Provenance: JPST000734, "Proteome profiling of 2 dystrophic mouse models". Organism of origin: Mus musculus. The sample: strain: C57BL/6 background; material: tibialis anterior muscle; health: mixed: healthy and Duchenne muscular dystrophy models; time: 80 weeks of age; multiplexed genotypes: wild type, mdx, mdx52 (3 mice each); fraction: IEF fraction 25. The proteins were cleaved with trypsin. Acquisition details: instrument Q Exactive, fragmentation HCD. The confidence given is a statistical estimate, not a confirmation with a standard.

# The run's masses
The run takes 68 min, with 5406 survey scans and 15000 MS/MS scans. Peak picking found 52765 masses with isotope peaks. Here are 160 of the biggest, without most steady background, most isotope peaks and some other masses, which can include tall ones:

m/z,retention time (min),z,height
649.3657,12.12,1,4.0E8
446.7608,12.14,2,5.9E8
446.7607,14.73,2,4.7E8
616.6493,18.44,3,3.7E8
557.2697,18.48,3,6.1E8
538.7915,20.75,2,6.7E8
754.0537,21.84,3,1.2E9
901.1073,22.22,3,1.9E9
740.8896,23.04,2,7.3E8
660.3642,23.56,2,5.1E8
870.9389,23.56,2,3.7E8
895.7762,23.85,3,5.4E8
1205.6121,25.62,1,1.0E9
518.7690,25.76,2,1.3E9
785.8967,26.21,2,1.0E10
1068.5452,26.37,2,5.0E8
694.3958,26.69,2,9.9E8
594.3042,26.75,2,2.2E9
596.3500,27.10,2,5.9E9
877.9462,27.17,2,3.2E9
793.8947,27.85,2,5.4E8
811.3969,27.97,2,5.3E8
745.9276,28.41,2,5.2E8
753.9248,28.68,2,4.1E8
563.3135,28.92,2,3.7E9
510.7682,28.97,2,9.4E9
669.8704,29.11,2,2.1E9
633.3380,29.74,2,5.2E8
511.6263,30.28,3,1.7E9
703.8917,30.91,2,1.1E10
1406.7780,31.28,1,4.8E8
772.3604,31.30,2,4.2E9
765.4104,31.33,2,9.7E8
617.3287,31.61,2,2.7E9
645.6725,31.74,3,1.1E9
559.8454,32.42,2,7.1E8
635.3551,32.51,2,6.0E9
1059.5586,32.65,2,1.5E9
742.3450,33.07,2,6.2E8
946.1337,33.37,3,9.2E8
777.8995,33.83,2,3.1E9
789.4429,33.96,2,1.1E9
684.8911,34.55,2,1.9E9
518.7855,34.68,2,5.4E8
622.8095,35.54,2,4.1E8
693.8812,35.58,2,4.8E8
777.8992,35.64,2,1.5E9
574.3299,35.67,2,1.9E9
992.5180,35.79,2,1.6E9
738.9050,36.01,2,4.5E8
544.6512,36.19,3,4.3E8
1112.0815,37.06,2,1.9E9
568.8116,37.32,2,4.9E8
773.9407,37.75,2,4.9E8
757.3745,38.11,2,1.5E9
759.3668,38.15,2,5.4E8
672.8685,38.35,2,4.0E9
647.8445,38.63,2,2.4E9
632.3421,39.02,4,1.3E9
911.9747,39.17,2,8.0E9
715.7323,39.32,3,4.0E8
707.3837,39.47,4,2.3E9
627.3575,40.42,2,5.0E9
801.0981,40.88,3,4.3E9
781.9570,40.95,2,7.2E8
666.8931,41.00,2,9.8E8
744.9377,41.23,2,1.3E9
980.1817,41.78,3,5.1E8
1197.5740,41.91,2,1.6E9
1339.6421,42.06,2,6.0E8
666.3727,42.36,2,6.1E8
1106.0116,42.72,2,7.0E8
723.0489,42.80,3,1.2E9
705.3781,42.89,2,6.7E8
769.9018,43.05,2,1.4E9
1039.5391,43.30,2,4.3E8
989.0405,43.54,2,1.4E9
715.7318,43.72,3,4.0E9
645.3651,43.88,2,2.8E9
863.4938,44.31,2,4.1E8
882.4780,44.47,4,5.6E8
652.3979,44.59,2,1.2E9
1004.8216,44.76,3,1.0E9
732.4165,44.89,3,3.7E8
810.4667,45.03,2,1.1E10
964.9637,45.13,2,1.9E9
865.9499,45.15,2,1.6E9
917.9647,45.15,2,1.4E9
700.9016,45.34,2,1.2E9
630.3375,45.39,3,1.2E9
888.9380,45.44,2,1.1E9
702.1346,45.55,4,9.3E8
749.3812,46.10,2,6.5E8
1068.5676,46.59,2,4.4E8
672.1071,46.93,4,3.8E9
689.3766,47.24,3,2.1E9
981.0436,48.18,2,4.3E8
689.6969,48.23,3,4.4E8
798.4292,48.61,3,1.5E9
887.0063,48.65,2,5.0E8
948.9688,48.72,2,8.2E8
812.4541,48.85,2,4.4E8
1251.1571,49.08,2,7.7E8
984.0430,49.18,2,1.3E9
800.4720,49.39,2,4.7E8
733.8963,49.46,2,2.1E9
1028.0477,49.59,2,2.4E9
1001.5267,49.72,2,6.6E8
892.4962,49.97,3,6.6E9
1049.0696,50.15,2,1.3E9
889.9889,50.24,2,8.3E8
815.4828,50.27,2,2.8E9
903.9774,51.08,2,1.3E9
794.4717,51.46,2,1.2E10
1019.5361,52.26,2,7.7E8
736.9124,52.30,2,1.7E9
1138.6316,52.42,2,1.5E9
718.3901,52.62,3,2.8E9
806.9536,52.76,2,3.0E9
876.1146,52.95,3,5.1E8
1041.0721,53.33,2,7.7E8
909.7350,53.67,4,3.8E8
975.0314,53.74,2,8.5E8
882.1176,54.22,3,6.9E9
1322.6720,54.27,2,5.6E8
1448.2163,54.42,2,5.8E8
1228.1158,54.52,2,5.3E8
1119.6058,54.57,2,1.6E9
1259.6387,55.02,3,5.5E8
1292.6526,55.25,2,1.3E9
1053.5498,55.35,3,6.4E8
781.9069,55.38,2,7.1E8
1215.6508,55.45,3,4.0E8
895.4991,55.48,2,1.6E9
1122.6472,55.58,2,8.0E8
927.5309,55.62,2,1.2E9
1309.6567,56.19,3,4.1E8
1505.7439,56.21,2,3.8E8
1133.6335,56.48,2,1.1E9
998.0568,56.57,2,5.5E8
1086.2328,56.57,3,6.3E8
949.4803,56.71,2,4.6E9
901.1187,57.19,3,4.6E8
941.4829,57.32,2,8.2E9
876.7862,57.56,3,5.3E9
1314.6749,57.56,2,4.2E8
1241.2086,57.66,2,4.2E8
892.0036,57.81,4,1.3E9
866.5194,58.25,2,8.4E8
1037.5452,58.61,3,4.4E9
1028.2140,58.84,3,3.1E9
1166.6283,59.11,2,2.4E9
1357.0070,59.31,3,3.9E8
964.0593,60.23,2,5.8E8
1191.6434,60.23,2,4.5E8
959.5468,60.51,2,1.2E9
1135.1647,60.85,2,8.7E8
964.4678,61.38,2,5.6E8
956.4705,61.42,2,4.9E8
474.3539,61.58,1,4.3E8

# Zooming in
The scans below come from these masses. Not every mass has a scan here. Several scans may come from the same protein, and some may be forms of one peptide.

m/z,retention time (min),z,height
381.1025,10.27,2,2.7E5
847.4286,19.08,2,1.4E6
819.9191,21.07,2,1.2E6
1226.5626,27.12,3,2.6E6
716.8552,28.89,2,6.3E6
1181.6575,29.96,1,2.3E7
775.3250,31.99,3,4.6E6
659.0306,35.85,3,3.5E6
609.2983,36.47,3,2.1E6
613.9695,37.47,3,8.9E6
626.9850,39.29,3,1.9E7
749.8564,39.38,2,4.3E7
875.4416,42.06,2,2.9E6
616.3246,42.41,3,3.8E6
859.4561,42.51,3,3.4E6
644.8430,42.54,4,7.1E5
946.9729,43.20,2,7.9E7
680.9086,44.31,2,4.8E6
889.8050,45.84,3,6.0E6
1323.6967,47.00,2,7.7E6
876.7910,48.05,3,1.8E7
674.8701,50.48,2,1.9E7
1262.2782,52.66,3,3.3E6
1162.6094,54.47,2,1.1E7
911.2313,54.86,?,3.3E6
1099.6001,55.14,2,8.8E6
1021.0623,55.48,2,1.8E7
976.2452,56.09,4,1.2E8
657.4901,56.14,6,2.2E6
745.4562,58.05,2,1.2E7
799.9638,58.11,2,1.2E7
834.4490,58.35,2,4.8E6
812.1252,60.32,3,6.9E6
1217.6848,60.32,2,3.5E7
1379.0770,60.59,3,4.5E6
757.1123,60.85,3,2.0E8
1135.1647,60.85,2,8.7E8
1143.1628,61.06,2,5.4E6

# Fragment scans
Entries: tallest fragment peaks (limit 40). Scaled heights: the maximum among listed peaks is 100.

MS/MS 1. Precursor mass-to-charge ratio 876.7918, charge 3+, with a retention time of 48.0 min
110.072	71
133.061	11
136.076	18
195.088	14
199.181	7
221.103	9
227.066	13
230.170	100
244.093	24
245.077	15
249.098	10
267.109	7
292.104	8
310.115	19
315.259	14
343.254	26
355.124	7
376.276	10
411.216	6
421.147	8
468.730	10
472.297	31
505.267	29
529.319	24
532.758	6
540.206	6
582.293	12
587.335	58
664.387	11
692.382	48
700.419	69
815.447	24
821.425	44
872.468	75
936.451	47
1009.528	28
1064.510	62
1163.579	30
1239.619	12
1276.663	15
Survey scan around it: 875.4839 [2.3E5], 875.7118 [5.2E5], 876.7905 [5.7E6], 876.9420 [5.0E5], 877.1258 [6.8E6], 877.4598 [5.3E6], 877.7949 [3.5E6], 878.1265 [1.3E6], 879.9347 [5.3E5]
Candidate: (tmt)-IEGYEDQVLITEHGDLGN(-nh3)GK(tmt), 70%; alternatively another sequence or form, 30%
Peak assignments: 110.072 -> H immonium, 136.076 -> Y immonium, 195.088 -> int HG, 227.066 -> int ED-18, 230.170 -> tag ion, 244.093 -> int DQ, 245.077 -> int ED, 249.098 -> int EH-18, 267.109 -> int EH, 310.115 -> int HGD, 315.259 -> a1, 343.254 -> b1, 376.276 -> y1, 472.297 -> b2, 505.267 -> y8^2, 529.319 -> b3, 587.335 -> y4, 664.387 -> a4, 692.382 -> b4, 700.419 -> y5, 815.447 -> y6, 821.425 -> b5, 872.468 -> y7, 936.451 -> b6, 1009.528 -> y8, 1064.510 -> b7, 1163.579 -> b8, 1239.619 -> y10, 1276.663 -> b9

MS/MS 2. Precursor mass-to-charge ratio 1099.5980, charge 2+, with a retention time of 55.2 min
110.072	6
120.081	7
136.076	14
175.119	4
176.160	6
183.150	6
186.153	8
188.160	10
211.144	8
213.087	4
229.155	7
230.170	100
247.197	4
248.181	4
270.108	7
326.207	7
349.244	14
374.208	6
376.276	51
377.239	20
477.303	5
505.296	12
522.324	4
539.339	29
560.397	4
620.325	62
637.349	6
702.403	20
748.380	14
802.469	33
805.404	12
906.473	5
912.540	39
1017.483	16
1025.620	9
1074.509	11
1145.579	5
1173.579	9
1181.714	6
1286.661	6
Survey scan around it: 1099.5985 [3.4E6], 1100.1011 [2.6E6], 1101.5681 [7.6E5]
Candidate: (tmt)-FQDQGPDGVLPLYYK(tmt), 99%
Peak assignments: 120.081 -> F immonium, 136.076 -> Y immonium, 183.150 -> int LP-28, 211.144 -> int LP, 213.087 -> int PD, 230.170 -> tag ion, 270.108 -> int GPD, 349.244 -> a1, 374.208 -> int PLY, 376.276 -> y1, 377.239 -> b1, 477.303 -> a2, 505.296 -> b2, 539.339 -> y2, 620.325 -> b3, 702.403 -> y3, 748.380 -> b4, 805.404 -> b5, 912.540 -> y5, 1017.483 -> b7, 1025.620 -> y6, 1074.509 -> b8, 1145.579 -> a9, 1173.579 -> b9, 1181.714 -> y8, 1286.661 -> b10

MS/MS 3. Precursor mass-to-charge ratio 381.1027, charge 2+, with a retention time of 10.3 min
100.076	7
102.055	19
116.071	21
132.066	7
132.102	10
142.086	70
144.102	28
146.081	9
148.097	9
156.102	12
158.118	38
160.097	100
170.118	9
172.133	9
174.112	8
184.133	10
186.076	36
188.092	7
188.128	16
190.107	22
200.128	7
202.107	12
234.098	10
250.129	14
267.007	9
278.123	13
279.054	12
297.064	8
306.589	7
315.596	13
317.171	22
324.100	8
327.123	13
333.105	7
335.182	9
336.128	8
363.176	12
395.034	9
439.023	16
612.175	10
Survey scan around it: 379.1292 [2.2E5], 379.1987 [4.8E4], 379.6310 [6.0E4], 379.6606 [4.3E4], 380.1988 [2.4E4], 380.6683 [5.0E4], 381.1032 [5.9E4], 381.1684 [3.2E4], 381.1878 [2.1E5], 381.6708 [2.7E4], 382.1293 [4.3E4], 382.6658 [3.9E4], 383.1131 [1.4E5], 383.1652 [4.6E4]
Candidate: unidentified

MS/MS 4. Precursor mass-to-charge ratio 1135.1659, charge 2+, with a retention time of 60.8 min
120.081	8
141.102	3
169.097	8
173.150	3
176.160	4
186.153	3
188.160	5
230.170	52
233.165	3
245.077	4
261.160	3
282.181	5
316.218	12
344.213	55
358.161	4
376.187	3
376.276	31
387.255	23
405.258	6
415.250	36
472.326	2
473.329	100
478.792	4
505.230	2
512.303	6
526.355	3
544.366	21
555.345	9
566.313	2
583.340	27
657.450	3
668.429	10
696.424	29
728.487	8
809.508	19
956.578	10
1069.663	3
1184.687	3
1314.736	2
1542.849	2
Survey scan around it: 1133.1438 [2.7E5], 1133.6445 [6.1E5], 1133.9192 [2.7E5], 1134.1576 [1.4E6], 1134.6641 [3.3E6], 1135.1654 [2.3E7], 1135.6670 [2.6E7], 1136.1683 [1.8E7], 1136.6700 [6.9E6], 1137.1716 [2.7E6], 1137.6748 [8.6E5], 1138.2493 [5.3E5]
Candidate: (tmt)-NAPAIIFIDELDAIAPK(tmt), 99%
Peak assignments: 120.081 -> F immonium, 141.102 -> int AP-28, 169.097 -> int AP, 230.170 -> tag ion, 233.165 -> int IF-28, 245.077 -> int DE, 261.160 -> int IF, 282.181 -> int PAI, 316.218 -> a1, 344.213 -> b1, 358.161 -> int IDE, 376.187 -> int FID, 376.276 -> y1, 387.255 -> a2, 415.250 -> b2, 473.329 -> y2, 505.230 -> int FIDE, 512.303 -> b3, 526.355 -> y3-18, 544.366 -> y3, 555.345 -> a4, 566.313 -> b4-17, 583.340 -> b4, 657.450 -> y4, 668.429 -> a5, 696.424 -> b5, 728.487 -> y5, 809.508 -> b6, 956.578 -> b7, 1069.663 -> b8, 1184.687 -> b9

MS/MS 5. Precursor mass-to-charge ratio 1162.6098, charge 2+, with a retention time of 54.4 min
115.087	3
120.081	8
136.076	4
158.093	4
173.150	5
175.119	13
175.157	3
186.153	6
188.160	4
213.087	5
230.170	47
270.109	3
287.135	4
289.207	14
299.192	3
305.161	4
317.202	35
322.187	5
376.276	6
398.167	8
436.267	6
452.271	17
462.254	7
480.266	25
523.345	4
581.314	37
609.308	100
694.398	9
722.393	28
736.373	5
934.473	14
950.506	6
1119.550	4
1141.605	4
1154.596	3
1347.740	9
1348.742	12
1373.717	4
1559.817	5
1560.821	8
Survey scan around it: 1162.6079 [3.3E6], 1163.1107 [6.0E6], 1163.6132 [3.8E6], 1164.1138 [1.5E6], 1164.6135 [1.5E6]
Candidate: (tmt)-SYELPDGQVITIGN(deam)ERFR, 35%; alternatively another sequence or form, 65%
Peak assignments: 120.081 -> F immonium, 136.076 -> Y immonium, 158.093 -> y1-17, 175.119 -> y1, 213.087 -> int PD, 230.170 -> tag ion, 270.109 -> int PDG, 289.207 -> a1, 305.161 -> y2-17, 317.202 -> b1, 322.187 -> y2, 398.167 -> int PDGQ, 452.271 -> a2, 462.254 -> b2-18, 480.266 -> b2, 581.314 -> a3, 609.308 -> b3, 694.398 -> a4, 722.393 -> b4, 934.473 -> b6, 1119.550 -> b8, 1373.717 -> y12-17

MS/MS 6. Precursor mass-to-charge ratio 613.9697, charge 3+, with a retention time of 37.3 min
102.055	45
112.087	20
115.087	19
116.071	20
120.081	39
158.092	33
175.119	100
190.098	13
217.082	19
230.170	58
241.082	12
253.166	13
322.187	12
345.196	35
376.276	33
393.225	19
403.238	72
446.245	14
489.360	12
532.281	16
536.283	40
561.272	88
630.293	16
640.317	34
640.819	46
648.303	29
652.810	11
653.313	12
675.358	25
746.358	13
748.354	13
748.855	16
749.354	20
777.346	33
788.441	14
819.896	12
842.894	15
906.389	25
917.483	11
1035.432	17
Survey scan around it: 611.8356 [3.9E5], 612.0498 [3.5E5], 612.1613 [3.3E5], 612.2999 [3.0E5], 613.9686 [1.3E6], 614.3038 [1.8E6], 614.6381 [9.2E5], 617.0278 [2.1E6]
Candidate: (tmt)-DTDSEEEIRE(me)AFR, 90%
Peak assignments: 102.055 -> E immonium, 112.087 -> R-17 immonium, 120.081 -> F immonium, 158.092 -> y1-17, 175.119 -> y1, 217.082 -> int TD, 230.170 -> tag ion, 322.187 -> y2, 345.196 -> b1, 393.225 -> y3, 403.238 -> y6^2, 446.245 -> b2, 532.281 -> y8^2, 536.283 -> y4, 561.272 -> b3, 630.293 -> b4-18, 640.317 -> y10^2, 640.819 -> y10^2+i, 648.303 -> b4, 652.810 -> b9^2, 653.313 -> b9^2+i, 675.358 -> y5-17, 748.354 -> y12^2, 748.855 -> y12^2+i, 749.354 -> a5, 777.346 -> b5, 788.441 -> y6-17, 906.389 -> b6, 917.483 -> y7-17, 1035.432 -> b7

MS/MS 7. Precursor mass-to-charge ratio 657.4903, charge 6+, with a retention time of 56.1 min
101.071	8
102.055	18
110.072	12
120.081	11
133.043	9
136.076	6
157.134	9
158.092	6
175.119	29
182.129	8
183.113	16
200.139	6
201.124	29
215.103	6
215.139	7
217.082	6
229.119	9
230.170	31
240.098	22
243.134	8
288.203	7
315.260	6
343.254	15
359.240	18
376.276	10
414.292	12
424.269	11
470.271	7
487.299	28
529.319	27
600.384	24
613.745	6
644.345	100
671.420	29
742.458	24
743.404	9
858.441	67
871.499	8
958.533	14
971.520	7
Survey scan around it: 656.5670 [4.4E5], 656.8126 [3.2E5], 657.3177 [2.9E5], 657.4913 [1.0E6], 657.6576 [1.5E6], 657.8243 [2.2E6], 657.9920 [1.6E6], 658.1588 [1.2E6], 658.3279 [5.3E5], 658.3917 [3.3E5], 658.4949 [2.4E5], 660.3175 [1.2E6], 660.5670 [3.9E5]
Candidate: (tmt)-LADDVDLEQVANETHGHVGADLAALC(cam)SEAALQAIR with a calcium ion in place of two protons (+37.947 Da) (unlocalised), 40%; alternatively another sequence or form, 60%
Peak assignments: 101.071 -> Q immonium, 102.055 -> E immonium, 110.072 -> H immonium, 133.043 -> C(cam) immonium, 158.092 -> y1-17, 175.119 -> y1, 201.124 -> int DL-28, 215.103 -> int DV, 215.139 -> int LE-28, 217.082 -> int SE, 229.119 -> int DL, 230.170 -> tag ion, 243.134 -> int LE, 288.203 -> y2, 315.260 -> a1, 343.254 -> b1, 359.240 -> y3, 414.292 -> b2, 470.271 -> y4-17, 487.299 -> y4, 529.319 -> b3, 600.384 -> y5, 644.345 -> b4, 671.420 -> y6, 742.458 -> y7, 858.441 -> b6, 871.499 -> y8, 958.533 -> y9, 971.520 -> b7

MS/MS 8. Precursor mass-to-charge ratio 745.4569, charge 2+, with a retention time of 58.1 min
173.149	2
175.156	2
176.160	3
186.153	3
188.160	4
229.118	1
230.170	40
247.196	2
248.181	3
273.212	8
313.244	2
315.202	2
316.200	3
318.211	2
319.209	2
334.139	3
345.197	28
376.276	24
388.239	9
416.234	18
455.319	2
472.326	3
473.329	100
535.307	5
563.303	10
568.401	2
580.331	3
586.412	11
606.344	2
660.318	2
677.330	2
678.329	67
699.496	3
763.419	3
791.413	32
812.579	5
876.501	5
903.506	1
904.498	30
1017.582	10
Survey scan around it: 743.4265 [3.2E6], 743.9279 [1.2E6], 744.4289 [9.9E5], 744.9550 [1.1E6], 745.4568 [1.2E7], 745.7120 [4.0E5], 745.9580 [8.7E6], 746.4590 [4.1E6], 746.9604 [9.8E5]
Candidate: (tmt)-N(deam)AFDLLLPK(tmt), 99%
Peak assignments: 229.118 -> int DL, 230.170 -> tag ion, 334.139 -> int AFD, 345.197 -> b1, 376.276 -> y1, 388.239 -> a2, 416.234 -> b2, 455.319 -> y2-18, 473.329 -> y2, 535.307 -> a3, 563.303 -> b3, 568.401 -> y3-18, 586.412 -> y3, 660.318 -> b4-18, 678.329 -> b4, 699.496 -> y4, 763.419 -> a5, 791.413 -> b5, 812.579 -> y5, 876.501 -> a6, 904.498 -> b6, 1017.582 -> b7

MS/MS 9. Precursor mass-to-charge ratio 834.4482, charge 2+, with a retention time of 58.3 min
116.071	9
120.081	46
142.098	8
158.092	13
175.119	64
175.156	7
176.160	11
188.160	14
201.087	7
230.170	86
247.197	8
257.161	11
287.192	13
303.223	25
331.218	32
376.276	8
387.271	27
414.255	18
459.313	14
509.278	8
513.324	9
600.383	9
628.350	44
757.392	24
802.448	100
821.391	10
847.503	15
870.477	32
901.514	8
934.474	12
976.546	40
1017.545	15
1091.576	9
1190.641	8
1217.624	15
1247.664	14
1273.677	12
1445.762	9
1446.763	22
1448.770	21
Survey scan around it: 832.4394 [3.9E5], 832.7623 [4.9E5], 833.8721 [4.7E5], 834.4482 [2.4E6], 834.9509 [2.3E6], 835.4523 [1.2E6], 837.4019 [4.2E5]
Candidate: (tmt)-TM(ox)VDELFAEIVR, 99%
Peak assignments: 120.081 -> F immonium, 158.092 -> y1-17, 175.119 -> y1, 230.170 -> tag ion, 257.161 -> y2-17, 303.223 -> a1, 331.218 -> b1, 387.271 -> y3, 414.255 -> b2-64, 513.324 -> b3-64, 628.350 -> b4-64, 757.392 -> b5-64, 802.448 -> precursor-64^2, 821.391 -> b5, 847.503 -> y7, 870.477 -> b6-64, 934.474 -> b6, 976.546 -> y8, 1017.545 -> b7-64, 1091.576 -> y9, 1190.641 -> y10, 1217.624 -> b9-64, 1273.677 -> y11-64

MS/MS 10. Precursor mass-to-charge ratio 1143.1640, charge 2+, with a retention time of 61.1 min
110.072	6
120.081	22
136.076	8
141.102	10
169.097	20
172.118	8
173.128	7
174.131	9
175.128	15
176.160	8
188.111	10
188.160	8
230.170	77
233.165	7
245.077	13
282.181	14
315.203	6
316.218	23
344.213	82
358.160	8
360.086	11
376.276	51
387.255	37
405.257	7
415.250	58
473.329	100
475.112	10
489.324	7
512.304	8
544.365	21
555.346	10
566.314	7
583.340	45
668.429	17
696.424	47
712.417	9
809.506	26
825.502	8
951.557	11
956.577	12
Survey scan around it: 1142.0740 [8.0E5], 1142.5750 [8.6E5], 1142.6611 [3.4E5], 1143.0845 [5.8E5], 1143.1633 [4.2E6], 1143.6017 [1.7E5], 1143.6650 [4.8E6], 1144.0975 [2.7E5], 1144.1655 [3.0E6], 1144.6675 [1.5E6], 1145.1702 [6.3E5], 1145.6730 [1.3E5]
Candidate: none found

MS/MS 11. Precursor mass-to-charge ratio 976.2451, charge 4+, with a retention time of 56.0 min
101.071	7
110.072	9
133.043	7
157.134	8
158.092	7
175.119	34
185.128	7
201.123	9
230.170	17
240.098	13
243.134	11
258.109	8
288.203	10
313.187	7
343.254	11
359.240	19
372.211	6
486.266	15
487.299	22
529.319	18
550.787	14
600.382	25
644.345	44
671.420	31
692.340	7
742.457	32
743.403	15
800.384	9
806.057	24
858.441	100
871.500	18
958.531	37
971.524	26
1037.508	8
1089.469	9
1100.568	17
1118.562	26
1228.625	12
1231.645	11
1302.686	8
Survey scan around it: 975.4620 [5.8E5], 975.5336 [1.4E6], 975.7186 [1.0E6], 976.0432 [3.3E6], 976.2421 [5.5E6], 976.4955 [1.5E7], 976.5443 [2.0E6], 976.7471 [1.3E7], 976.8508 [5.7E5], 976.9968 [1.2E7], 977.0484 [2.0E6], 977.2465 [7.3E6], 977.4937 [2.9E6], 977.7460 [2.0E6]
Candidate: (tmt)-LADDVDLEQVANETHGHVGADLAALC(cam)SEAALQAIR, 99%
Peak assignments: 101.071 -> Q immonium, 110.072 -> H immonium, 133.043 -> C(cam) immonium, 157.134 -> int LA-28, 158.092 -> y1-17, 175.119 -> y1, 185.128 -> int LA, 230.170 -> tag ion, 240.098 -> int EQ-18, 243.134 -> int LE, 258.109 -> int EQ, 288.203 -> y2, 313.187 -> int ALQ, 343.254 -> b1, 359.240 -> y3, 487.299 -> y4, 529.319 -> b3, 600.382 -> y5, 644.345 -> b4, 671.420 -> y6, 742.457 -> y7, 806.057 -> b21^3, 858.441 -> b6, 871.500 -> y8, 958.531 -> y9, 971.524 -> b7, 1037.508 -> b17^2, 1100.568 -> b8, 1118.562 -> y10, 1228.625 -> b9, 1231.645 -> y11, 1302.686 -> y12

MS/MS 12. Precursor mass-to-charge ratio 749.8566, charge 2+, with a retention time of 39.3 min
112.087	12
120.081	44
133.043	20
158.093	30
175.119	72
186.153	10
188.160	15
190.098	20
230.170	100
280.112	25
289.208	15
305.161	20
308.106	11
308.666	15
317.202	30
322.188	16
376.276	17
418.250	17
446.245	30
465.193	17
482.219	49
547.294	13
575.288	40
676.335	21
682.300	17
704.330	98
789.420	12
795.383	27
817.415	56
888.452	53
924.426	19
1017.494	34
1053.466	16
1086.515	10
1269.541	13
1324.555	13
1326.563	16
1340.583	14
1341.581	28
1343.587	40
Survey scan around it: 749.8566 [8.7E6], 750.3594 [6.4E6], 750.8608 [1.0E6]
Candidate: (tmt)-SEEELAEC(cam)FR, 99%
Peak assignments: 112.087 -> R-17 immonium, 120.081 -> F immonium, 133.043 -> C(cam) immonium, 158.093 -> y1-17, 175.119 -> y1, 230.170 -> tag ion, 280.112 -> int C(cam)F-28, 289.208 -> a1, 305.161 -> y2-17, 308.106 -> int C(cam)F, 317.202 -> b1, 322.188 -> y2, 418.250 -> a2, 446.245 -> b2, 465.193 -> y3-17, 482.219 -> y3, 547.294 -> a3, 575.288 -> b3, 676.335 -> a4, 682.300 -> y5, 704.330 -> b4, 789.420 -> a5, 795.383 -> y6, 817.415 -> b5, 888.452 -> b6, 924.426 -> y7, 1017.494 -> b7, 1053.466 -> y8

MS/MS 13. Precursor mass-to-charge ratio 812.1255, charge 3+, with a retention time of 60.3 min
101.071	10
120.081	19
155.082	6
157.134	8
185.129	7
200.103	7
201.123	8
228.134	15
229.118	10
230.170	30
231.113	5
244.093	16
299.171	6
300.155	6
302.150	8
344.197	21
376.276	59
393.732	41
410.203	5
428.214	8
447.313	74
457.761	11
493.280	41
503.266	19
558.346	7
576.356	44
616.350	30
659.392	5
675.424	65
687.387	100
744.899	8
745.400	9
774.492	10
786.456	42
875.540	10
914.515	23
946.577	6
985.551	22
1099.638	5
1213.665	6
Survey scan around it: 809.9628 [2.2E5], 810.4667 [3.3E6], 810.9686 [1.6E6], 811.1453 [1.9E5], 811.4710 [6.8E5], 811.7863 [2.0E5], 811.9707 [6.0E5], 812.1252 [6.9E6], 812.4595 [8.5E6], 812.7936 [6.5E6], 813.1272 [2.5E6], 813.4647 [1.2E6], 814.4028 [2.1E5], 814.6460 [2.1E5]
Candidate: (tmt)-SGELAVQALDQFATVVEAK(tmt), 99%
Peak assignments: 101.071 -> Q immonium, 120.081 -> F immonium, 157.134 -> int LA-28, 185.129 -> int LA, 200.103 -> int QA, 201.123 -> int TV, 228.134 -> int VQ, 229.118 -> int LD, 230.170 -> tag ion, 244.093 -> int DQ, 299.171 -> int AVQ, 300.155 -> int GEL, 376.276 -> y1, 428.214 -> int QALD, 447.313 -> y2, 503.266 -> b3, 558.346 -> y3-18, 576.356 -> y3, 616.350 -> b4, 659.392 -> a5, 675.424 -> y4, 687.387 -> b5, 774.492 -> y5, 786.456 -> b6, 875.540 -> y6, 914.515 -> b7, 946.577 -> y7, 985.551 -> b8, 1213.665 -> b10

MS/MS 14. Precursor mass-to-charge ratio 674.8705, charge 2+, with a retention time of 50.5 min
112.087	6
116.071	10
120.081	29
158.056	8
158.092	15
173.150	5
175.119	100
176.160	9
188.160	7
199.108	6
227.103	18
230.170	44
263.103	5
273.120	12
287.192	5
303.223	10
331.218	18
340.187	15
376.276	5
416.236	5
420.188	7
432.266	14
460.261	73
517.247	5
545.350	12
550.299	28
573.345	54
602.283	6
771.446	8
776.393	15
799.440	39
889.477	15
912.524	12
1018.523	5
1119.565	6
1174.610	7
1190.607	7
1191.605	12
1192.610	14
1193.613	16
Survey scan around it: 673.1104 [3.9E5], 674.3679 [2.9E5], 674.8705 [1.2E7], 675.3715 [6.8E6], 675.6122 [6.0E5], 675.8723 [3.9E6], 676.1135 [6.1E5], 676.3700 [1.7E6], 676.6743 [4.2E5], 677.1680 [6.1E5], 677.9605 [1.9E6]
Candidate: (tmt)-TELPELFDR, 99%
Peak assignments: 112.087 -> R-17 immonium, 120.081 -> F immonium, 158.092 -> y1-17, 175.119 -> y1, 199.108 -> int PE-28, 227.103 -> int PE, 230.170 -> tag ion, 263.103 -> int FD, 273.120 -> y2-17, 303.223 -> a1, 331.218 -> b1, 340.187 -> int ELP, 420.188 -> y3-17, 432.266 -> a2, 460.261 -> b2, 545.350 -> a3, 550.299 -> y4, 573.345 -> b3, 602.283 -> int PELFD, 771.446 -> a5, 776.393 -> y6, 799.440 -> b5, 889.477 -> y7, 912.524 -> b6, 1018.523 -> y8, 1174.610 -> b8

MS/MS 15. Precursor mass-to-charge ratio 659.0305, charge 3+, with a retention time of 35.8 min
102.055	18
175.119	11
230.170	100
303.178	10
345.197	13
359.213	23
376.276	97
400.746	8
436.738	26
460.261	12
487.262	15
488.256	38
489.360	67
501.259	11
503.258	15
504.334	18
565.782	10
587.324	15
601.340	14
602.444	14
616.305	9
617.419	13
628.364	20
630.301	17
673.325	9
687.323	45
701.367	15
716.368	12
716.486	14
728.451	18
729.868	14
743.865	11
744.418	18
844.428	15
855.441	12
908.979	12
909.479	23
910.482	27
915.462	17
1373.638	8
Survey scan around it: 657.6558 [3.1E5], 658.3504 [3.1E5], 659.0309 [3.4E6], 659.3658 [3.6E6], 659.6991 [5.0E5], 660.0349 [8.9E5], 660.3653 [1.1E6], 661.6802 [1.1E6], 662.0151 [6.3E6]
Candidate: (tmt)-EEIRDEEENIIK(tmt), 98%
Peak assignments: 102.055 -> E immonium, 230.170 -> tag ion, 359.213 -> b1, 376.276 -> y1, 436.738 -> b5^2, 460.261 -> a2, 488.256 -> b2, 489.360 -> y2, 501.259 -> b6^2, 565.782 -> b7^2, 601.340 -> b3, 602.444 -> y3, 630.301 -> b8^2, 687.323 -> b9^2, 716.486 -> y4, 743.865 -> b10^2, 744.418 -> y10^2, 855.441 -> b5-17, 1373.638 -> b9

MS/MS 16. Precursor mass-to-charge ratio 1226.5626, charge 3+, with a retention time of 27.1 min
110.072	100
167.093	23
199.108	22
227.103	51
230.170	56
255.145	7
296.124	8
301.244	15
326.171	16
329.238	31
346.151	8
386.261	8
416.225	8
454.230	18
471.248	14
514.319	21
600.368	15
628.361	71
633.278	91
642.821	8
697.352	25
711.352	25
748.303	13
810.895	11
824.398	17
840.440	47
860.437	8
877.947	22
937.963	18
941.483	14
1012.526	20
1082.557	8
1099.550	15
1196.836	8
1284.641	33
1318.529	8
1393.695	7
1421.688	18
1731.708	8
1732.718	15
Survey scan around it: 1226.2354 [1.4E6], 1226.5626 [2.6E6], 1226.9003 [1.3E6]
Candidate: (tmt)-VGQNPDTASQGHPEVQAPSQTGSPEAEN(deam)GC(cam)GSPR isolated at M+1, 90%
Peak assignments: 110.072 -> H immonium, 199.108 -> int PE-28, 227.103 -> int PE, 230.170 -> tag ion, 255.145 -> y2-17, 301.244 -> a1, 326.171 -> int PEV, 329.238 -> b1, 386.261 -> b2, 416.225 -> y4, 454.230 -> int PEVQ, 514.319 -> b3, 600.368 -> a4, 628.361 -> b4, 633.278 -> y6, 711.352 -> b12^2, 748.303 -> y7, 824.398 -> b14^2, 840.440 -> b6, 937.963 -> b16^2, 941.483 -> b7, 1012.526 -> b8, 1099.550 -> b9, 1284.641 -> b11, 1318.529 -> y13, 1393.695 -> a12, 1421.688 -> b12, 1731.708 -> y17, 1732.718 -> y17+i

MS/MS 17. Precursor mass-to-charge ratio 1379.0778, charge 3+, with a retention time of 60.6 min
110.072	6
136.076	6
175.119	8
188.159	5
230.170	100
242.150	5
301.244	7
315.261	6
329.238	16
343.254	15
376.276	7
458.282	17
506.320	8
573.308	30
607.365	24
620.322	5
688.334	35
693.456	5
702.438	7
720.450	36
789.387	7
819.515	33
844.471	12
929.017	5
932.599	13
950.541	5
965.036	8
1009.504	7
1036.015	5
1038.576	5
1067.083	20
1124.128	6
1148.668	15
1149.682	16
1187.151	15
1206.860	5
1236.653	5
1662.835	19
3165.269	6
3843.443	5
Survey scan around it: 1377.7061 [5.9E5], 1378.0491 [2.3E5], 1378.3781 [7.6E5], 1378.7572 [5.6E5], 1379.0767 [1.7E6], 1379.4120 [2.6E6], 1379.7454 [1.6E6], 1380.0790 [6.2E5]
Candidate: (tmt)-VEDDTLQGLK(tmt)ELGAFGLQVPSELGGLGLSNTQYAR isolated at M+1, 80%; alternatively (tmt)-VEDDTLQ(deam)GLK(tmt)ELGAFGLQVPSELGGLGLSNTQYAR, 5%
The extra dalton could be deamidation or an isotope peak.
Peak assignments (best match): 136.076 -> Y immonium, 175.119 -> y1, 230.170 -> tag ion, 242.150 -> int LGA, 301.244 -> a1, 329.238 -> b1, 458.282 -> b2, 573.308 -> b3, 620.322 -> y5-18, 688.334 -> b4, 789.387 -> b5, 929.017 -> b13^2, 1009.504 -> y9, 1187.151 -> b18^2, 1236.653 -> y12, 1662.835 -> y16

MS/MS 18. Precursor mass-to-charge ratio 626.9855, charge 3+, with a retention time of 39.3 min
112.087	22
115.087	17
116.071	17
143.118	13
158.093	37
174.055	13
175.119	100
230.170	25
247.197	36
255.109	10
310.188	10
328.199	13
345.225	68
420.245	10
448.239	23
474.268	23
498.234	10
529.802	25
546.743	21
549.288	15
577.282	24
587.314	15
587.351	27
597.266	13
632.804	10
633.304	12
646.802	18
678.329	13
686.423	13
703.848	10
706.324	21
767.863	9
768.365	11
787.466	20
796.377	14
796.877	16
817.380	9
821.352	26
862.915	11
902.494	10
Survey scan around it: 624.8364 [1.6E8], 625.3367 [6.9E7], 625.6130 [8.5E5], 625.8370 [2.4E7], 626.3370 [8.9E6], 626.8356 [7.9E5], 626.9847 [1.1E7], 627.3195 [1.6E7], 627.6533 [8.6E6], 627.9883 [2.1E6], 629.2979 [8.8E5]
Candidate: (tmt)-W(diox)EEDRDTVIEGLR, 90%
Peak assignments: 112.087 -> R-17 immonium, 158.093 -> y1-17, 175.119 -> y1, 230.170 -> tag ion, 328.199 -> y3-17, 345.225 -> y3, 420.245 -> a1, 448.239 -> b1, 474.268 -> y4, 529.802 -> y9^2, 546.743 -> b6^2, 549.288 -> a2, 577.282 -> b2, 587.314 -> y10^2, 587.351 -> y5, 597.266 -> b7^2, 646.802 -> b8^2, 678.329 -> a3, 686.423 -> y6, 706.324 -> b3, 767.863 -> b10^2, 768.365 -> b10^2+i, 787.466 -> y7, 796.377 -> b11^2, 796.877 -> b11^2+i, 821.352 -> b4, 902.494 -> y8

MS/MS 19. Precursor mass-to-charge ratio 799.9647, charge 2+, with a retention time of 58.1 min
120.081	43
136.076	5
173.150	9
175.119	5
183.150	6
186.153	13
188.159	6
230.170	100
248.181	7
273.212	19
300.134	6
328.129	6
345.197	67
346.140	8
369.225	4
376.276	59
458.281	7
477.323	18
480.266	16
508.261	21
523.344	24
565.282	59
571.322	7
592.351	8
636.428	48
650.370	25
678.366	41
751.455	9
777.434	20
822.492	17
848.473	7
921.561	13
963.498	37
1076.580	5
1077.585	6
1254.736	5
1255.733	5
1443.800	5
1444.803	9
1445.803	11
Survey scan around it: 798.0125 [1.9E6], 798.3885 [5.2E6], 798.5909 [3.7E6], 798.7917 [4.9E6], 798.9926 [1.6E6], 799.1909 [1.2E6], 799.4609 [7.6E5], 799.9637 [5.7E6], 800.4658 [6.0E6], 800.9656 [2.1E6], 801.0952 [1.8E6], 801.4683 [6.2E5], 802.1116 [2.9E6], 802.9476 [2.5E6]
Candidate: (tmt)-DYINIDFIK(tmt), 50%; alternatively (tmt)-DYINIDIFK(tmt), 20%; alternatively another sequence or form, 30%
The peaks leave doubt about the order of one residue pair.
Peak assignments (best match): 120.081 -> F immonium, 136.076 -> Y immonium, 230.170 -> tag ion, 345.197 -> b1, 376.276 -> y1, 480.266 -> a2, 508.261 -> b2, 636.428 -> y3, 751.455 -> y4, 848.473 -> b5, 963.498 -> b6, 1254.736 -> y8, 1255.733 -> y8+i

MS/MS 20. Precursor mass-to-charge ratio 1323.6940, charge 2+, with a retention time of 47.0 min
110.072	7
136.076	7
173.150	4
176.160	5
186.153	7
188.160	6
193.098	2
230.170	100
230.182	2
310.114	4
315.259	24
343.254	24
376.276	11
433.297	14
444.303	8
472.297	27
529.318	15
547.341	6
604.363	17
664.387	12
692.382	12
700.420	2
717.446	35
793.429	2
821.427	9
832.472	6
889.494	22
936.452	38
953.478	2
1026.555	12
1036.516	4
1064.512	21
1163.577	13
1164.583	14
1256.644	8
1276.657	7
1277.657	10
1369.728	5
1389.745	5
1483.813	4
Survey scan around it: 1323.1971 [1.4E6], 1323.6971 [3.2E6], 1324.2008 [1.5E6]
Candidate: (tmt)-IEGYEDQVLITEHGDLGNGK(tmt) isolated at M+1, 99%
Peak assignments: 110.072 -> H immonium, 136.076 -> Y immonium, 230.170 -> tag ion, 310.114 -> int HGD, 315.259 -> a1, 343.254 -> b1, 376.276 -> y1, 433.297 -> y2, 444.303 -> a2, 472.297 -> b2, 529.318 -> b3, 547.341 -> y3, 604.363 -> y4, 664.387 -> a4, 692.382 -> b4, 700.420 -> y5-17, 717.446 -> y5, 793.429 -> a5, 821.427 -> b5, 832.472 -> y6, 889.494 -> y7, 936.452 -> b6, 1026.555 -> y8, 1036.516 -> a7, 1064.512 -> b7, 1163.577 -> b8, 1164.583 -> b8+i, 1256.644 -> y10, 1276.657 -> b9, 1277.657 -> b9+i, 1369.728 -> y11, 1389.745 -> b10

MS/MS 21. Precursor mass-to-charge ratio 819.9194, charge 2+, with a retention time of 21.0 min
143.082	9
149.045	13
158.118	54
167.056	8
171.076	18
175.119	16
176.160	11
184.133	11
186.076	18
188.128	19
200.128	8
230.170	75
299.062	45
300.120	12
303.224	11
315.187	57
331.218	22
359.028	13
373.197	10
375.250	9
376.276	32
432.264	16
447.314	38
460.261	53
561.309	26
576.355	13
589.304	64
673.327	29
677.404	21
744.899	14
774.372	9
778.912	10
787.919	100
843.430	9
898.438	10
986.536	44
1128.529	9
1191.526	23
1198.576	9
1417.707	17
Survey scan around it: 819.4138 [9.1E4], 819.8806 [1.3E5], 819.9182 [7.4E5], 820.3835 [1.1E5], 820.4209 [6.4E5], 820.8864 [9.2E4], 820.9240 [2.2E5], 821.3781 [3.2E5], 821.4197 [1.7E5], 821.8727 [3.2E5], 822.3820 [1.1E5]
Candidate: (tmt)-TEEPM(ox)ETEAK(tmt), 99%
Peak assignments: 230.170 -> tag ion, 303.224 -> a1, 331.218 -> b1, 376.276 -> y1, 432.264 -> a2, 447.314 -> y2, 460.261 -> b2, 561.309 -> a3, 576.355 -> y3, 589.304 -> b3, 677.404 -> y4, 787.919 -> precursor-64^2, 898.438 -> b6-64, 986.536 -> y7-64, 1128.529 -> b8-64

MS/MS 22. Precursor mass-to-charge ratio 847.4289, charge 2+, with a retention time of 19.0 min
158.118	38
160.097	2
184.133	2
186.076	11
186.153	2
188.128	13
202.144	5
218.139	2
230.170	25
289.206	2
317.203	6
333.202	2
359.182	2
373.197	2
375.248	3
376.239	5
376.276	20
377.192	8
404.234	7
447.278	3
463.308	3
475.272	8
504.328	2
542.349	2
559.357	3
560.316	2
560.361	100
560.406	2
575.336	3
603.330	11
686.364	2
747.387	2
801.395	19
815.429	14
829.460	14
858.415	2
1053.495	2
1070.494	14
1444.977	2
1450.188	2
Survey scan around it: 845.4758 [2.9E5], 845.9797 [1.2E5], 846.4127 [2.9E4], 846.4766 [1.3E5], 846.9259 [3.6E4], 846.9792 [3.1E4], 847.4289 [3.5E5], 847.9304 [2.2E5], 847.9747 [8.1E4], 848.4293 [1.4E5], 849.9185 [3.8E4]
Candidate: (tmt)-SSAQM(ox)DGPDPSK(tmt), 99%
Peak assignments: 230.170 -> tag ion, 289.206 -> a1, 317.203 -> b1, 376.239 -> a2, 376.276 -> y1, 404.234 -> b2, 447.278 -> a3, 463.308 -> y2, 475.272 -> b3, 542.349 -> y3-18, 560.361 -> y3, 575.336 -> a4, 603.330 -> b4, 686.364 -> b5-64, 801.395 -> b6-64, 815.429 -> precursor-64^2, 829.460 -> y6, 858.415 -> b7-64, 1070.494 -> b9-64

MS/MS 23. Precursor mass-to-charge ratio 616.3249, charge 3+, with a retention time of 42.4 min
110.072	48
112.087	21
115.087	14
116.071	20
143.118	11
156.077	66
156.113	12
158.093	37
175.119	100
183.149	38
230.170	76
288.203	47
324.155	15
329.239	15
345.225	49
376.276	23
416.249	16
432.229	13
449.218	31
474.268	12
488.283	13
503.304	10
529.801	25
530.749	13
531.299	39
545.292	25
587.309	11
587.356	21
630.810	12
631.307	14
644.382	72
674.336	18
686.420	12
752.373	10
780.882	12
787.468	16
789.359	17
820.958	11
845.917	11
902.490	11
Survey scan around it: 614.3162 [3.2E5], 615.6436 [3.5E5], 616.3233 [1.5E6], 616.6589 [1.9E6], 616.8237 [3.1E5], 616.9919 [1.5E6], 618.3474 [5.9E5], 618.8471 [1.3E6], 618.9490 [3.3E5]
Against scan 18, the neutral mass is about 31.98 Da lighter. The peaks in common include that scan's y3, y4, y5, y6, y7, y8, y9^2 and y10^2. Shifted by that mass, divided by the ion's charge: scan 18's b1 to 416.249, b2 to 545.292, b3 to 674.336, b4 to 789.359, b6^2 to 530.749.
Candidate: (tmt)-WEEDRDTVIEGLR, 99%
Peak assignments: 112.087 -> R-17 immonium, 158.093 -> y1-17, 175.119 -> y1, 230.170 -> tag ion, 288.203 -> y2, 345.225 -> y3, 416.249 -> b1, 474.268 -> y4, 529.801 -> y9^2, 530.749 -> b6^2, 545.292 -> b2, 587.309 -> y10^2, 587.356 -> y5, 630.810 -> b8^2, 631.307 -> b8^2+i, 674.336 -> b3, 686.420 -> y6, 787.468 -> y7, 789.359 -> b4, 902.490 -> y8

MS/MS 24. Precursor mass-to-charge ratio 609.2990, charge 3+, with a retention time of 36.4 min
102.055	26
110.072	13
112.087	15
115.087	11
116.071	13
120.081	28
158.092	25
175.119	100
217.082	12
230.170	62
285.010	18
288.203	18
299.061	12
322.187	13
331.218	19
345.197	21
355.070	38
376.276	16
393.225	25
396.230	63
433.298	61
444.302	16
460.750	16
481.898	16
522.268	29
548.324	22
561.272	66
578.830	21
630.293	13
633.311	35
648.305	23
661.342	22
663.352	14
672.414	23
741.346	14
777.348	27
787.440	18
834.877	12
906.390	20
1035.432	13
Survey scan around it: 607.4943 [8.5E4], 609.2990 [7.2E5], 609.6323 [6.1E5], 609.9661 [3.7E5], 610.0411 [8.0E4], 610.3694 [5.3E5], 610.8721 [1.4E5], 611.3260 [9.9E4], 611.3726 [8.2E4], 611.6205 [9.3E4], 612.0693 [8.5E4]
Against scan 6, this peptide measures about 14.01 Da lighter. Shared peaks include scan 6's b3, b4, b5, b6, b7, y1, y2 and y3. Moved by the same mass, divided by the ion's charge: that scan's y4 to 522.268, y6^2 to 396.230, y10^2 to 633.311, y12^2 to 741.346.
Candidate: (tmt)-DTDSEEEIREAFR, 99%
Peak assignments: 102.055 -> E immonium, 112.087 -> R-17 immonium, 120.081 -> F immonium, 158.092 -> y1-17, 175.119 -> y1, 217.082 -> int TD, 230.170 -> tag ion, 322.187 -> y2, 345.197 -> b1, 393.225 -> y3, 396.230 -> y6^2, 460.750 -> y7^2, 522.268 -> y4, 561.272 -> b3, 630.293 -> b4-18, 633.311 -> y10^2, 648.305 -> b4, 661.342 -> y5-17, 741.346 -> y12^2, 777.348 -> b5, 906.390 -> b6, 1035.432 -> b7

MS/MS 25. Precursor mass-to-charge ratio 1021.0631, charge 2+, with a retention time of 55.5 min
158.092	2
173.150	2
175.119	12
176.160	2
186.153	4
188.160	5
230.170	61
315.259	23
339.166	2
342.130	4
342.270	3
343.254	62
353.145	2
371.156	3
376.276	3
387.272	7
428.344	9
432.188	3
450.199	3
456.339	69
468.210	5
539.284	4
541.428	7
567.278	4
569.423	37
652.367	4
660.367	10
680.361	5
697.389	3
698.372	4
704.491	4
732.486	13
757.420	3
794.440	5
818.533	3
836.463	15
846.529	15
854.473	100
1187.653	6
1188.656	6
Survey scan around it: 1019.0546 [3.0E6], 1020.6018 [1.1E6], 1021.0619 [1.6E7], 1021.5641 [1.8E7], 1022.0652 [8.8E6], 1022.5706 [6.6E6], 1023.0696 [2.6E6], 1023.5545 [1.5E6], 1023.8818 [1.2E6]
Candidate: (tmt)-LLIYNPEDPPGSEVLR, 99%
Peak assignments: 158.092 -> y1-17, 175.119 -> y1, 230.170 -> tag ion, 315.259 -> a1, 339.166 -> int PPGS, 342.130 -> int PED, 343.254 -> b1, 371.156 -> int PGSE, 387.272 -> y3, 428.344 -> a2, 456.339 -> b2, 468.210 -> int PPGSE, 541.428 -> a3, 567.278 -> int PPGSEV, 569.423 -> b3, 660.367 -> y6, 704.491 -> a4, 732.486 -> b4, 757.420 -> y7, 818.533 -> a5, 836.463 -> y8-18, 846.529 -> b5, 854.473 -> y8, 1187.653 -> b8, 1188.656 -> b8+i

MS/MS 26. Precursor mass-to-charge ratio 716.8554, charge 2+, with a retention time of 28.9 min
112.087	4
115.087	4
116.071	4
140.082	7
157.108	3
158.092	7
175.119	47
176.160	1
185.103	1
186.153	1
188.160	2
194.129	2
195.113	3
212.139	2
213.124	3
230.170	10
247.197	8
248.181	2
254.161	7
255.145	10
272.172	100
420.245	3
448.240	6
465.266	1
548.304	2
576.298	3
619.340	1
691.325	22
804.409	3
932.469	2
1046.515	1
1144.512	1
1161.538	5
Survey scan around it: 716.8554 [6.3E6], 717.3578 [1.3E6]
Candidate: (tmt)-W(diox)QDIQNDPR, 90%
Peak assignments: 112.087 -> R-17 immonium, 157.108 -> y1-18, 158.092 -> y1-17, 175.119 -> y1, 230.170 -> tag ion, 254.161 -> y2-18, 255.145 -> y2-17, 272.172 -> y2, 420.245 -> a1, 448.240 -> b1, 548.304 -> a2, 576.298 -> b2, 691.325 -> b3, 804.409 -> b4, 932.469 -> b5, 1046.515 -> b6, 1144.512 -> b7-17, 1161.538 -> b7

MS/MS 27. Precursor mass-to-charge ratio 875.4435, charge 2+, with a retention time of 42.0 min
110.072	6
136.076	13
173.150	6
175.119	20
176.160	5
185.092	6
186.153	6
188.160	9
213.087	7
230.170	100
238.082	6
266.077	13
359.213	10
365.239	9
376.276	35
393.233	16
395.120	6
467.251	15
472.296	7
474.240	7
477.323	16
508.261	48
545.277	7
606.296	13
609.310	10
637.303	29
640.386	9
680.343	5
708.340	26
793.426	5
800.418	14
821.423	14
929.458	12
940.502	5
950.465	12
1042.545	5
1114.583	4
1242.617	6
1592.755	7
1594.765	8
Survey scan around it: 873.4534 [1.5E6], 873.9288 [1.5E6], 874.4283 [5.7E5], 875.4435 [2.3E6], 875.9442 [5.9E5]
Candidate: (tmt)-YDEAIEC(cam)YTK(tmt), 99%
Peak assignments: 136.076 -> Y immonium, 230.170 -> tag ion, 365.239 -> a1, 376.276 -> y1, 393.233 -> b1, 477.323 -> y2, 508.261 -> b2, 609.310 -> a3, 637.303 -> b3, 640.386 -> y3, 680.343 -> a4, 708.340 -> b4, 793.426 -> a5, 800.418 -> y4, 821.423 -> b5, 929.458 -> y5, 950.465 -> b6, 1042.545 -> y6, 1242.617 -> y8

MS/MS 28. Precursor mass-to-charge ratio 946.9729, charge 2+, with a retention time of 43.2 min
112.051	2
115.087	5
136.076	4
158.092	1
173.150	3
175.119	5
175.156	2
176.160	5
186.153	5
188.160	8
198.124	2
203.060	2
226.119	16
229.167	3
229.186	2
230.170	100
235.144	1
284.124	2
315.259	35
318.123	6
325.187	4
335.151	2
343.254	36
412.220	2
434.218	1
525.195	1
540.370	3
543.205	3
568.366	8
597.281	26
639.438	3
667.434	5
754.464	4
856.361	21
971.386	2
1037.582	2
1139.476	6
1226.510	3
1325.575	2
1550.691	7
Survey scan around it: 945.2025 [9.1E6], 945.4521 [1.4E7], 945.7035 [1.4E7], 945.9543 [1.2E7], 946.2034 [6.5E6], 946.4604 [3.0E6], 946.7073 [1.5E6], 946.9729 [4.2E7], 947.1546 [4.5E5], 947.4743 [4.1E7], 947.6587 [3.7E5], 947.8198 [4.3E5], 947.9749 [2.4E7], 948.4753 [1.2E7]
Candidate: (tmt)-LPQVSPADSGDYVC(cam)R, 99%
Peak assignments: 136.076 -> Y immonium, 158.092 -> y1-17, 175.119 -> y1, 198.124 -> int PQ-28, 226.119 -> int PQ, 230.170 -> tag ion, 284.124 -> int PAD, 315.259 -> a1, 318.123 -> y2-17, 325.187 -> int PQV, 335.151 -> y2, 343.254 -> b1, 412.220 -> int PQVS, 434.218 -> y3, 540.370 -> a3, 543.205 -> int PADSGD, 568.366 -> b3, 597.281 -> y4, 639.438 -> a4, 667.434 -> b4, 754.464 -> b5, 856.361 -> y7, 971.386 -> y8, 1037.582 -> b8, 1139.476 -> y10, 1226.510 -> y11, 1325.575 -> y12, 1550.691 -> y14

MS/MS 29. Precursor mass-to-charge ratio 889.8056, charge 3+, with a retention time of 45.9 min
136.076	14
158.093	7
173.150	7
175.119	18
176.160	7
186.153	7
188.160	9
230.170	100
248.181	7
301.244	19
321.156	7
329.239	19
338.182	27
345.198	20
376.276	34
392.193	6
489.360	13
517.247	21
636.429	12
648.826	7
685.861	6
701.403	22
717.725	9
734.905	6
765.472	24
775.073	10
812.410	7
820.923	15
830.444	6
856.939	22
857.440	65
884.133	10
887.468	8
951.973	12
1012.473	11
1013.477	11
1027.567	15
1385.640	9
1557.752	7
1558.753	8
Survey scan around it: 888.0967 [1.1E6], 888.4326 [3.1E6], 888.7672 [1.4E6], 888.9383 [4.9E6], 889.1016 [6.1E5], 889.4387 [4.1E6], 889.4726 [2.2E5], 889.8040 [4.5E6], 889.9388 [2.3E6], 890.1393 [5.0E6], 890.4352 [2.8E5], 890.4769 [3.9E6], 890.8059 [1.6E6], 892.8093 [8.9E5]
Candidate: (tmt)-DGDK(tmt)NND(-h2o)GRIDFDEFLK(tmt), 80%; alternatively (tmt)-DGDK(tmt)NNDGRID(-h2o)FDEFLK(tmt), 5%; alternatively another sequence or form, 15%
Localization is not certain.
Peak assignments (best match): 230.170 -> tag ion, 345.198 -> b1, 376.276 -> y1, 489.360 -> y2, 517.247 -> b3, 636.429 -> y3, 717.725 -> y14^3, 734.905 -> y10^2, 765.472 -> y4, 775.073 -> y16^3, 812.410 -> b11-17^2, 820.923 -> b11^2, 884.133 -> precursor-17^3, 951.973 -> b13^2, 1027.567 -> y6

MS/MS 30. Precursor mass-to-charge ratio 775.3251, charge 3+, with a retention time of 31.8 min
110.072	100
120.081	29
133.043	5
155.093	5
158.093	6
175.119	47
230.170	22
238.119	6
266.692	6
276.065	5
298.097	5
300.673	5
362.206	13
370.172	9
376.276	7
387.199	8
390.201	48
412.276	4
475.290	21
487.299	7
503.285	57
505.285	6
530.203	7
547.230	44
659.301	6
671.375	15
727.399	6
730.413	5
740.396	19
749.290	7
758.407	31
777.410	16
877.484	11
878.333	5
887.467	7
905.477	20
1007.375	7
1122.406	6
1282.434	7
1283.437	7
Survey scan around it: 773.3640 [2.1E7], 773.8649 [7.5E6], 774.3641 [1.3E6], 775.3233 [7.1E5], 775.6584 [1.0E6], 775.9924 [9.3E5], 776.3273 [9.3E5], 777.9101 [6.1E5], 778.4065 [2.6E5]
Candidate: (tmt)-C(cam)IPASFHC(cam)DEESDC(cam)PDR, 99%
Peak assignments: 110.072 -> H immonium, 120.081 -> F immonium, 133.043 -> C(cam) immonium, 158.093 -> y1-17, 175.119 -> y1, 230.170 -> tag ion, 276.065 -> int C(cam)D, 298.097 -> int HC(cam), 362.206 -> a1, 370.172 -> y3-17, 387.199 -> y3, 390.201 -> b1, 475.290 -> a2, 503.285 -> b2, 530.203 -> y4-17, 547.230 -> y4, 659.301 -> b9^2, 671.375 -> b4, 730.413 -> a5, 740.396 -> b5-18, 749.290 -> y6, 758.407 -> b5, 877.484 -> a6, 878.333 -> y7, 887.467 -> b6-18, 905.477 -> b6, 1007.375 -> y8, 1122.406 -> y9, 1282.434 -> y10, 1283.437 -> y10+i

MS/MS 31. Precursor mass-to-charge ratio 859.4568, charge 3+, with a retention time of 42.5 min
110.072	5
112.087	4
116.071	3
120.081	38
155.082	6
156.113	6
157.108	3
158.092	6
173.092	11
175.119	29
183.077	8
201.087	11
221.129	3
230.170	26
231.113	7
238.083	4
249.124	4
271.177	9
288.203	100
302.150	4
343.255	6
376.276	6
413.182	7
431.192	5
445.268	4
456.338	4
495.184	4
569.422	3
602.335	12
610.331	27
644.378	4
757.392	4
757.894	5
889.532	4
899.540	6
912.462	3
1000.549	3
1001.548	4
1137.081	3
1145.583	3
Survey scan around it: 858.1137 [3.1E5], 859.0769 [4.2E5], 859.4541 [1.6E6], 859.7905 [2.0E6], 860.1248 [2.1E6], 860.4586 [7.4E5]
Candidate: EAFTVIDQNRDGIIDK(tmt)EDLR, 90%
Peak assignments: 112.087 -> R-17 immonium, 120.081 -> F immonium, 157.108 -> y1-18, 158.092 -> y1-17, 173.092 -> a2, 175.119 -> y1, 183.077 -> b2-18, 201.087 -> b2, 221.129 -> int FT-28, 230.170 -> tag ion, 231.113 -> int FT-18, 249.124 -> int FT, 271.177 -> y2-17, 288.203 -> y2, 431.192 -> b4-18, 445.268 -> y5^2, 602.335 -> int DK(tmt)E, 644.378 -> y9^2, 889.532 -> y5

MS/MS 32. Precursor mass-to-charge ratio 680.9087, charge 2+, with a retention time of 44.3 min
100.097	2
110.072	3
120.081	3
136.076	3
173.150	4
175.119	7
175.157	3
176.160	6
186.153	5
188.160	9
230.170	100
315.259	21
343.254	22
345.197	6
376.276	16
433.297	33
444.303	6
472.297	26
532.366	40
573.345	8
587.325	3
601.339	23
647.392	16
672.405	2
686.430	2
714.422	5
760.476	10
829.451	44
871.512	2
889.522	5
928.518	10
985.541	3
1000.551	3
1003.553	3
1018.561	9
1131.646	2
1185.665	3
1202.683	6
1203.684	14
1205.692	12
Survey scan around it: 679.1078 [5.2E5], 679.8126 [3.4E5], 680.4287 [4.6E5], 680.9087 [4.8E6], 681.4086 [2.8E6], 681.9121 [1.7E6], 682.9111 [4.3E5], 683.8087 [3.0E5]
Candidate: (tmt)-IEELDVGK(tmt), 99%
Peak assignments: 230.170 -> tag ion, 315.259 -> a1, 343.254 -> b1, 376.276 -> y1, 433.297 -> y2, 444.303 -> a2, 472.297 -> b2, 532.366 -> y3, 573.345 -> a3, 601.339 -> b3, 647.392 -> y4, 686.430 -> a4, 714.422 -> b4, 760.476 -> y5, 829.451 -> b5, 871.512 -> y6-18, 889.522 -> y6, 928.518 -> b6, 985.541 -> b7, 1000.551 -> y7-18, 1018.561 -> y7

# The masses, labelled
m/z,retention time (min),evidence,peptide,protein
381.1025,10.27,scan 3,unassigned,-
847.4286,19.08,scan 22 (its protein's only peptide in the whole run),(tmt)-SSAQM(ox)DGPDPSK(tmt),Nmnat3 (rests on one peptide)
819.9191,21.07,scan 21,(tmt)-TEEPM(ox)ETEAK(tmt),Chd4
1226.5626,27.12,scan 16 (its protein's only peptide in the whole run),(tmt)-VGQNPDTASQGHPEVQAPSQTGSPEAEN(deam)GC(cam)GSPR isolated at M+1,Rcsd1 (rests on one peptide)
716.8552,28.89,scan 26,(tmt)-W(diox)QDIQNDPR,Chd4 (or a close relative)
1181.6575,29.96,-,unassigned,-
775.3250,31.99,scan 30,(tmt)-C(cam)IPASFHC(cam)DEESDC(cam)PDR,Hspg2
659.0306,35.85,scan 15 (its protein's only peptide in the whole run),(tmt)-EEIRDEEENIIK(tmt),Dnajc25 (rests on one peptide)
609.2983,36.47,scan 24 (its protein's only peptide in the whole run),(tmt)-DTDSEEEIREAFR,Calm1 (or a close relative) (rests on one peptide)
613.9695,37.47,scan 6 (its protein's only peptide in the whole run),(tmt)-DTDSEEEIRE(me)AFR,Calm1 (or a close relative) (rests on one peptide)
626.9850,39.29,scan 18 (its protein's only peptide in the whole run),(tmt)-W(diox)EEDRDTVIEGLR,Agpat3 (rests on one peptide)
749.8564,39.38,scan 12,(tmt)-SEEELAEC(cam)FR,Tnnc2
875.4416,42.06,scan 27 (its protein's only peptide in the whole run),(tmt)-YDEAIEC(cam)YTK(tmt),Rpap3 (rests on one peptide)
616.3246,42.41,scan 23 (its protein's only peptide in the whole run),(tmt)-WEEDRDTVIEGLR,Agpat3 (rests on one peptide)
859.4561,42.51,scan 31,EAFTVIDQNRDGIIDK(tmt)EDLR,Myl11
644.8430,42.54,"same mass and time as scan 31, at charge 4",EAFTVIDQNRDGIIDK(tmt)EDLR,Myl11
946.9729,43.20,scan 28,(tmt)-LPQVSPADSGDYVC(cam)R,a variant or close relative of Hspg2
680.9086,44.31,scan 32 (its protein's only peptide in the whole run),(tmt)-IEELDVGK(tmt),Inpp5b (rests on one peptide)
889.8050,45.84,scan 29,(tmt)-DGDK(tmt)NND(-h2o)GRIDFDEFLK(tmt) (site uncertain),Tnnc2
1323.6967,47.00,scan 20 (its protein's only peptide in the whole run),(tmt)-IEGYEDQVLITEHGDLGNGK(tmt) isolated at M+1,Capza2 (rests on one peptide)
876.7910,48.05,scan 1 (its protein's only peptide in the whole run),(tmt)-IEGYEDQVLITEHGDLGN(-nh3)GK(tmt) (uncertain),"Capza2, if the peptide is right (rests on one peptide)"
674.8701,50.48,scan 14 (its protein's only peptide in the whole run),(tmt)-TELPELFDR,Yars2 (rests on one peptide)
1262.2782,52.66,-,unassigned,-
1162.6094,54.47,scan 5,(tmt)-SYELPDGQVITIGN(deam)ERFR (only a guess),"Acta1 (or a close relative), if the peptide is right"
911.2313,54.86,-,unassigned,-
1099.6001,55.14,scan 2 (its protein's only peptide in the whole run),(tmt)-FQDQGPDGVLPLYYK(tmt),Hlcs (rests on one peptide)
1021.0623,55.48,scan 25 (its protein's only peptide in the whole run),(tmt)-LLIYNPEDPPGSEVLR,Pon3 (rests on one peptide)
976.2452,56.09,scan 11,(tmt)-LADDVDLEQVANETHGHVGADLAALC(cam)SEAALQAIR,Vcp
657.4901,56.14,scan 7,"(tmt)-LADDVDLEQVANETHGHVGADLAALC(cam)SEAALQAIR plus a calcium ion in place of two protons (+37.947 Da), site not determined (only a guess)","Vcp, if the peptide is right"
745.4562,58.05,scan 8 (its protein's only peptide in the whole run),(tmt)-N(deam)AFDLLLPK(tmt),Adsl (rests on one peptide)
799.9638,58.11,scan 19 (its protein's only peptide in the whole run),(tmt)-DYINIDFIK(tmt) (uncertain),"Irs4, if the peptide is right (rests on one peptide)"
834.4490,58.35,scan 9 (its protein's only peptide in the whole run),(tmt)-TM(ox)VDELFAEIVR,Rap2a (rests on one peptide)
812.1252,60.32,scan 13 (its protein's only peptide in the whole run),(tmt)-SGELAVQALDQFATVVEAK(tmt),Acadvl (rests on one peptide)
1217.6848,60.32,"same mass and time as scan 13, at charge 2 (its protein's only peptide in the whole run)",(tmt)-SGELAVQALDQFATVVEAK(tmt),Acadvl (rests on one peptide)
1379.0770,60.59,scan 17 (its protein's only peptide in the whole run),(tmt)-VEDDTLQGLK(tmt)ELGAFGLQVPSELGGLGLSNTQYAR isolated at M+1 (uncertain),Acadvl (rests on one peptide)
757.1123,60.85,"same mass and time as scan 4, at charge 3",(tmt)-NAPAIIFIDELDAIAPK(tmt),Vcp
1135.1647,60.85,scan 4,(tmt)-NAPAIIFIDELDAIAPK(tmt),Vcp
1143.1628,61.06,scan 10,unassigned,-

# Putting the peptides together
- Scans 4 and 11: 2 peptides of Transitional endoplasmic reticulum ATPase (Vcp, Q01853). These scans cover residues 296-312 and 390-424 of its 806 residues. Scan 7 may belong here too.
- Scans 12 and 29: 2 peptides of Troponin C, skeletal muscle (Tnnc2, P20801). These scans cover residues 92-101 and 138-154 of its 160 residues.
- Scans 13 and 17: 2 peptides of Very long-chain specific acyl-CoA dehydrogenase, mitochondrial (Acadvl, P50544). These scans cover residues 129-163 and 533-551 of its 656 residues.
- Scans 21 and 26: 2 peptides of Chromodomain-helicase-DNA-binding protein 4 (Chd4, Q6PDQ2). These scans cover residues 1630-1639 and 1752-1760 of its 1915 residues. 1 of the peptides could also come from a close relative.
- Scans 28 and 30: 2 peptides of Basement membrane-specific heparan sulfate proteoglycan core protein (Hspg2, Q05793) or of its close relatives.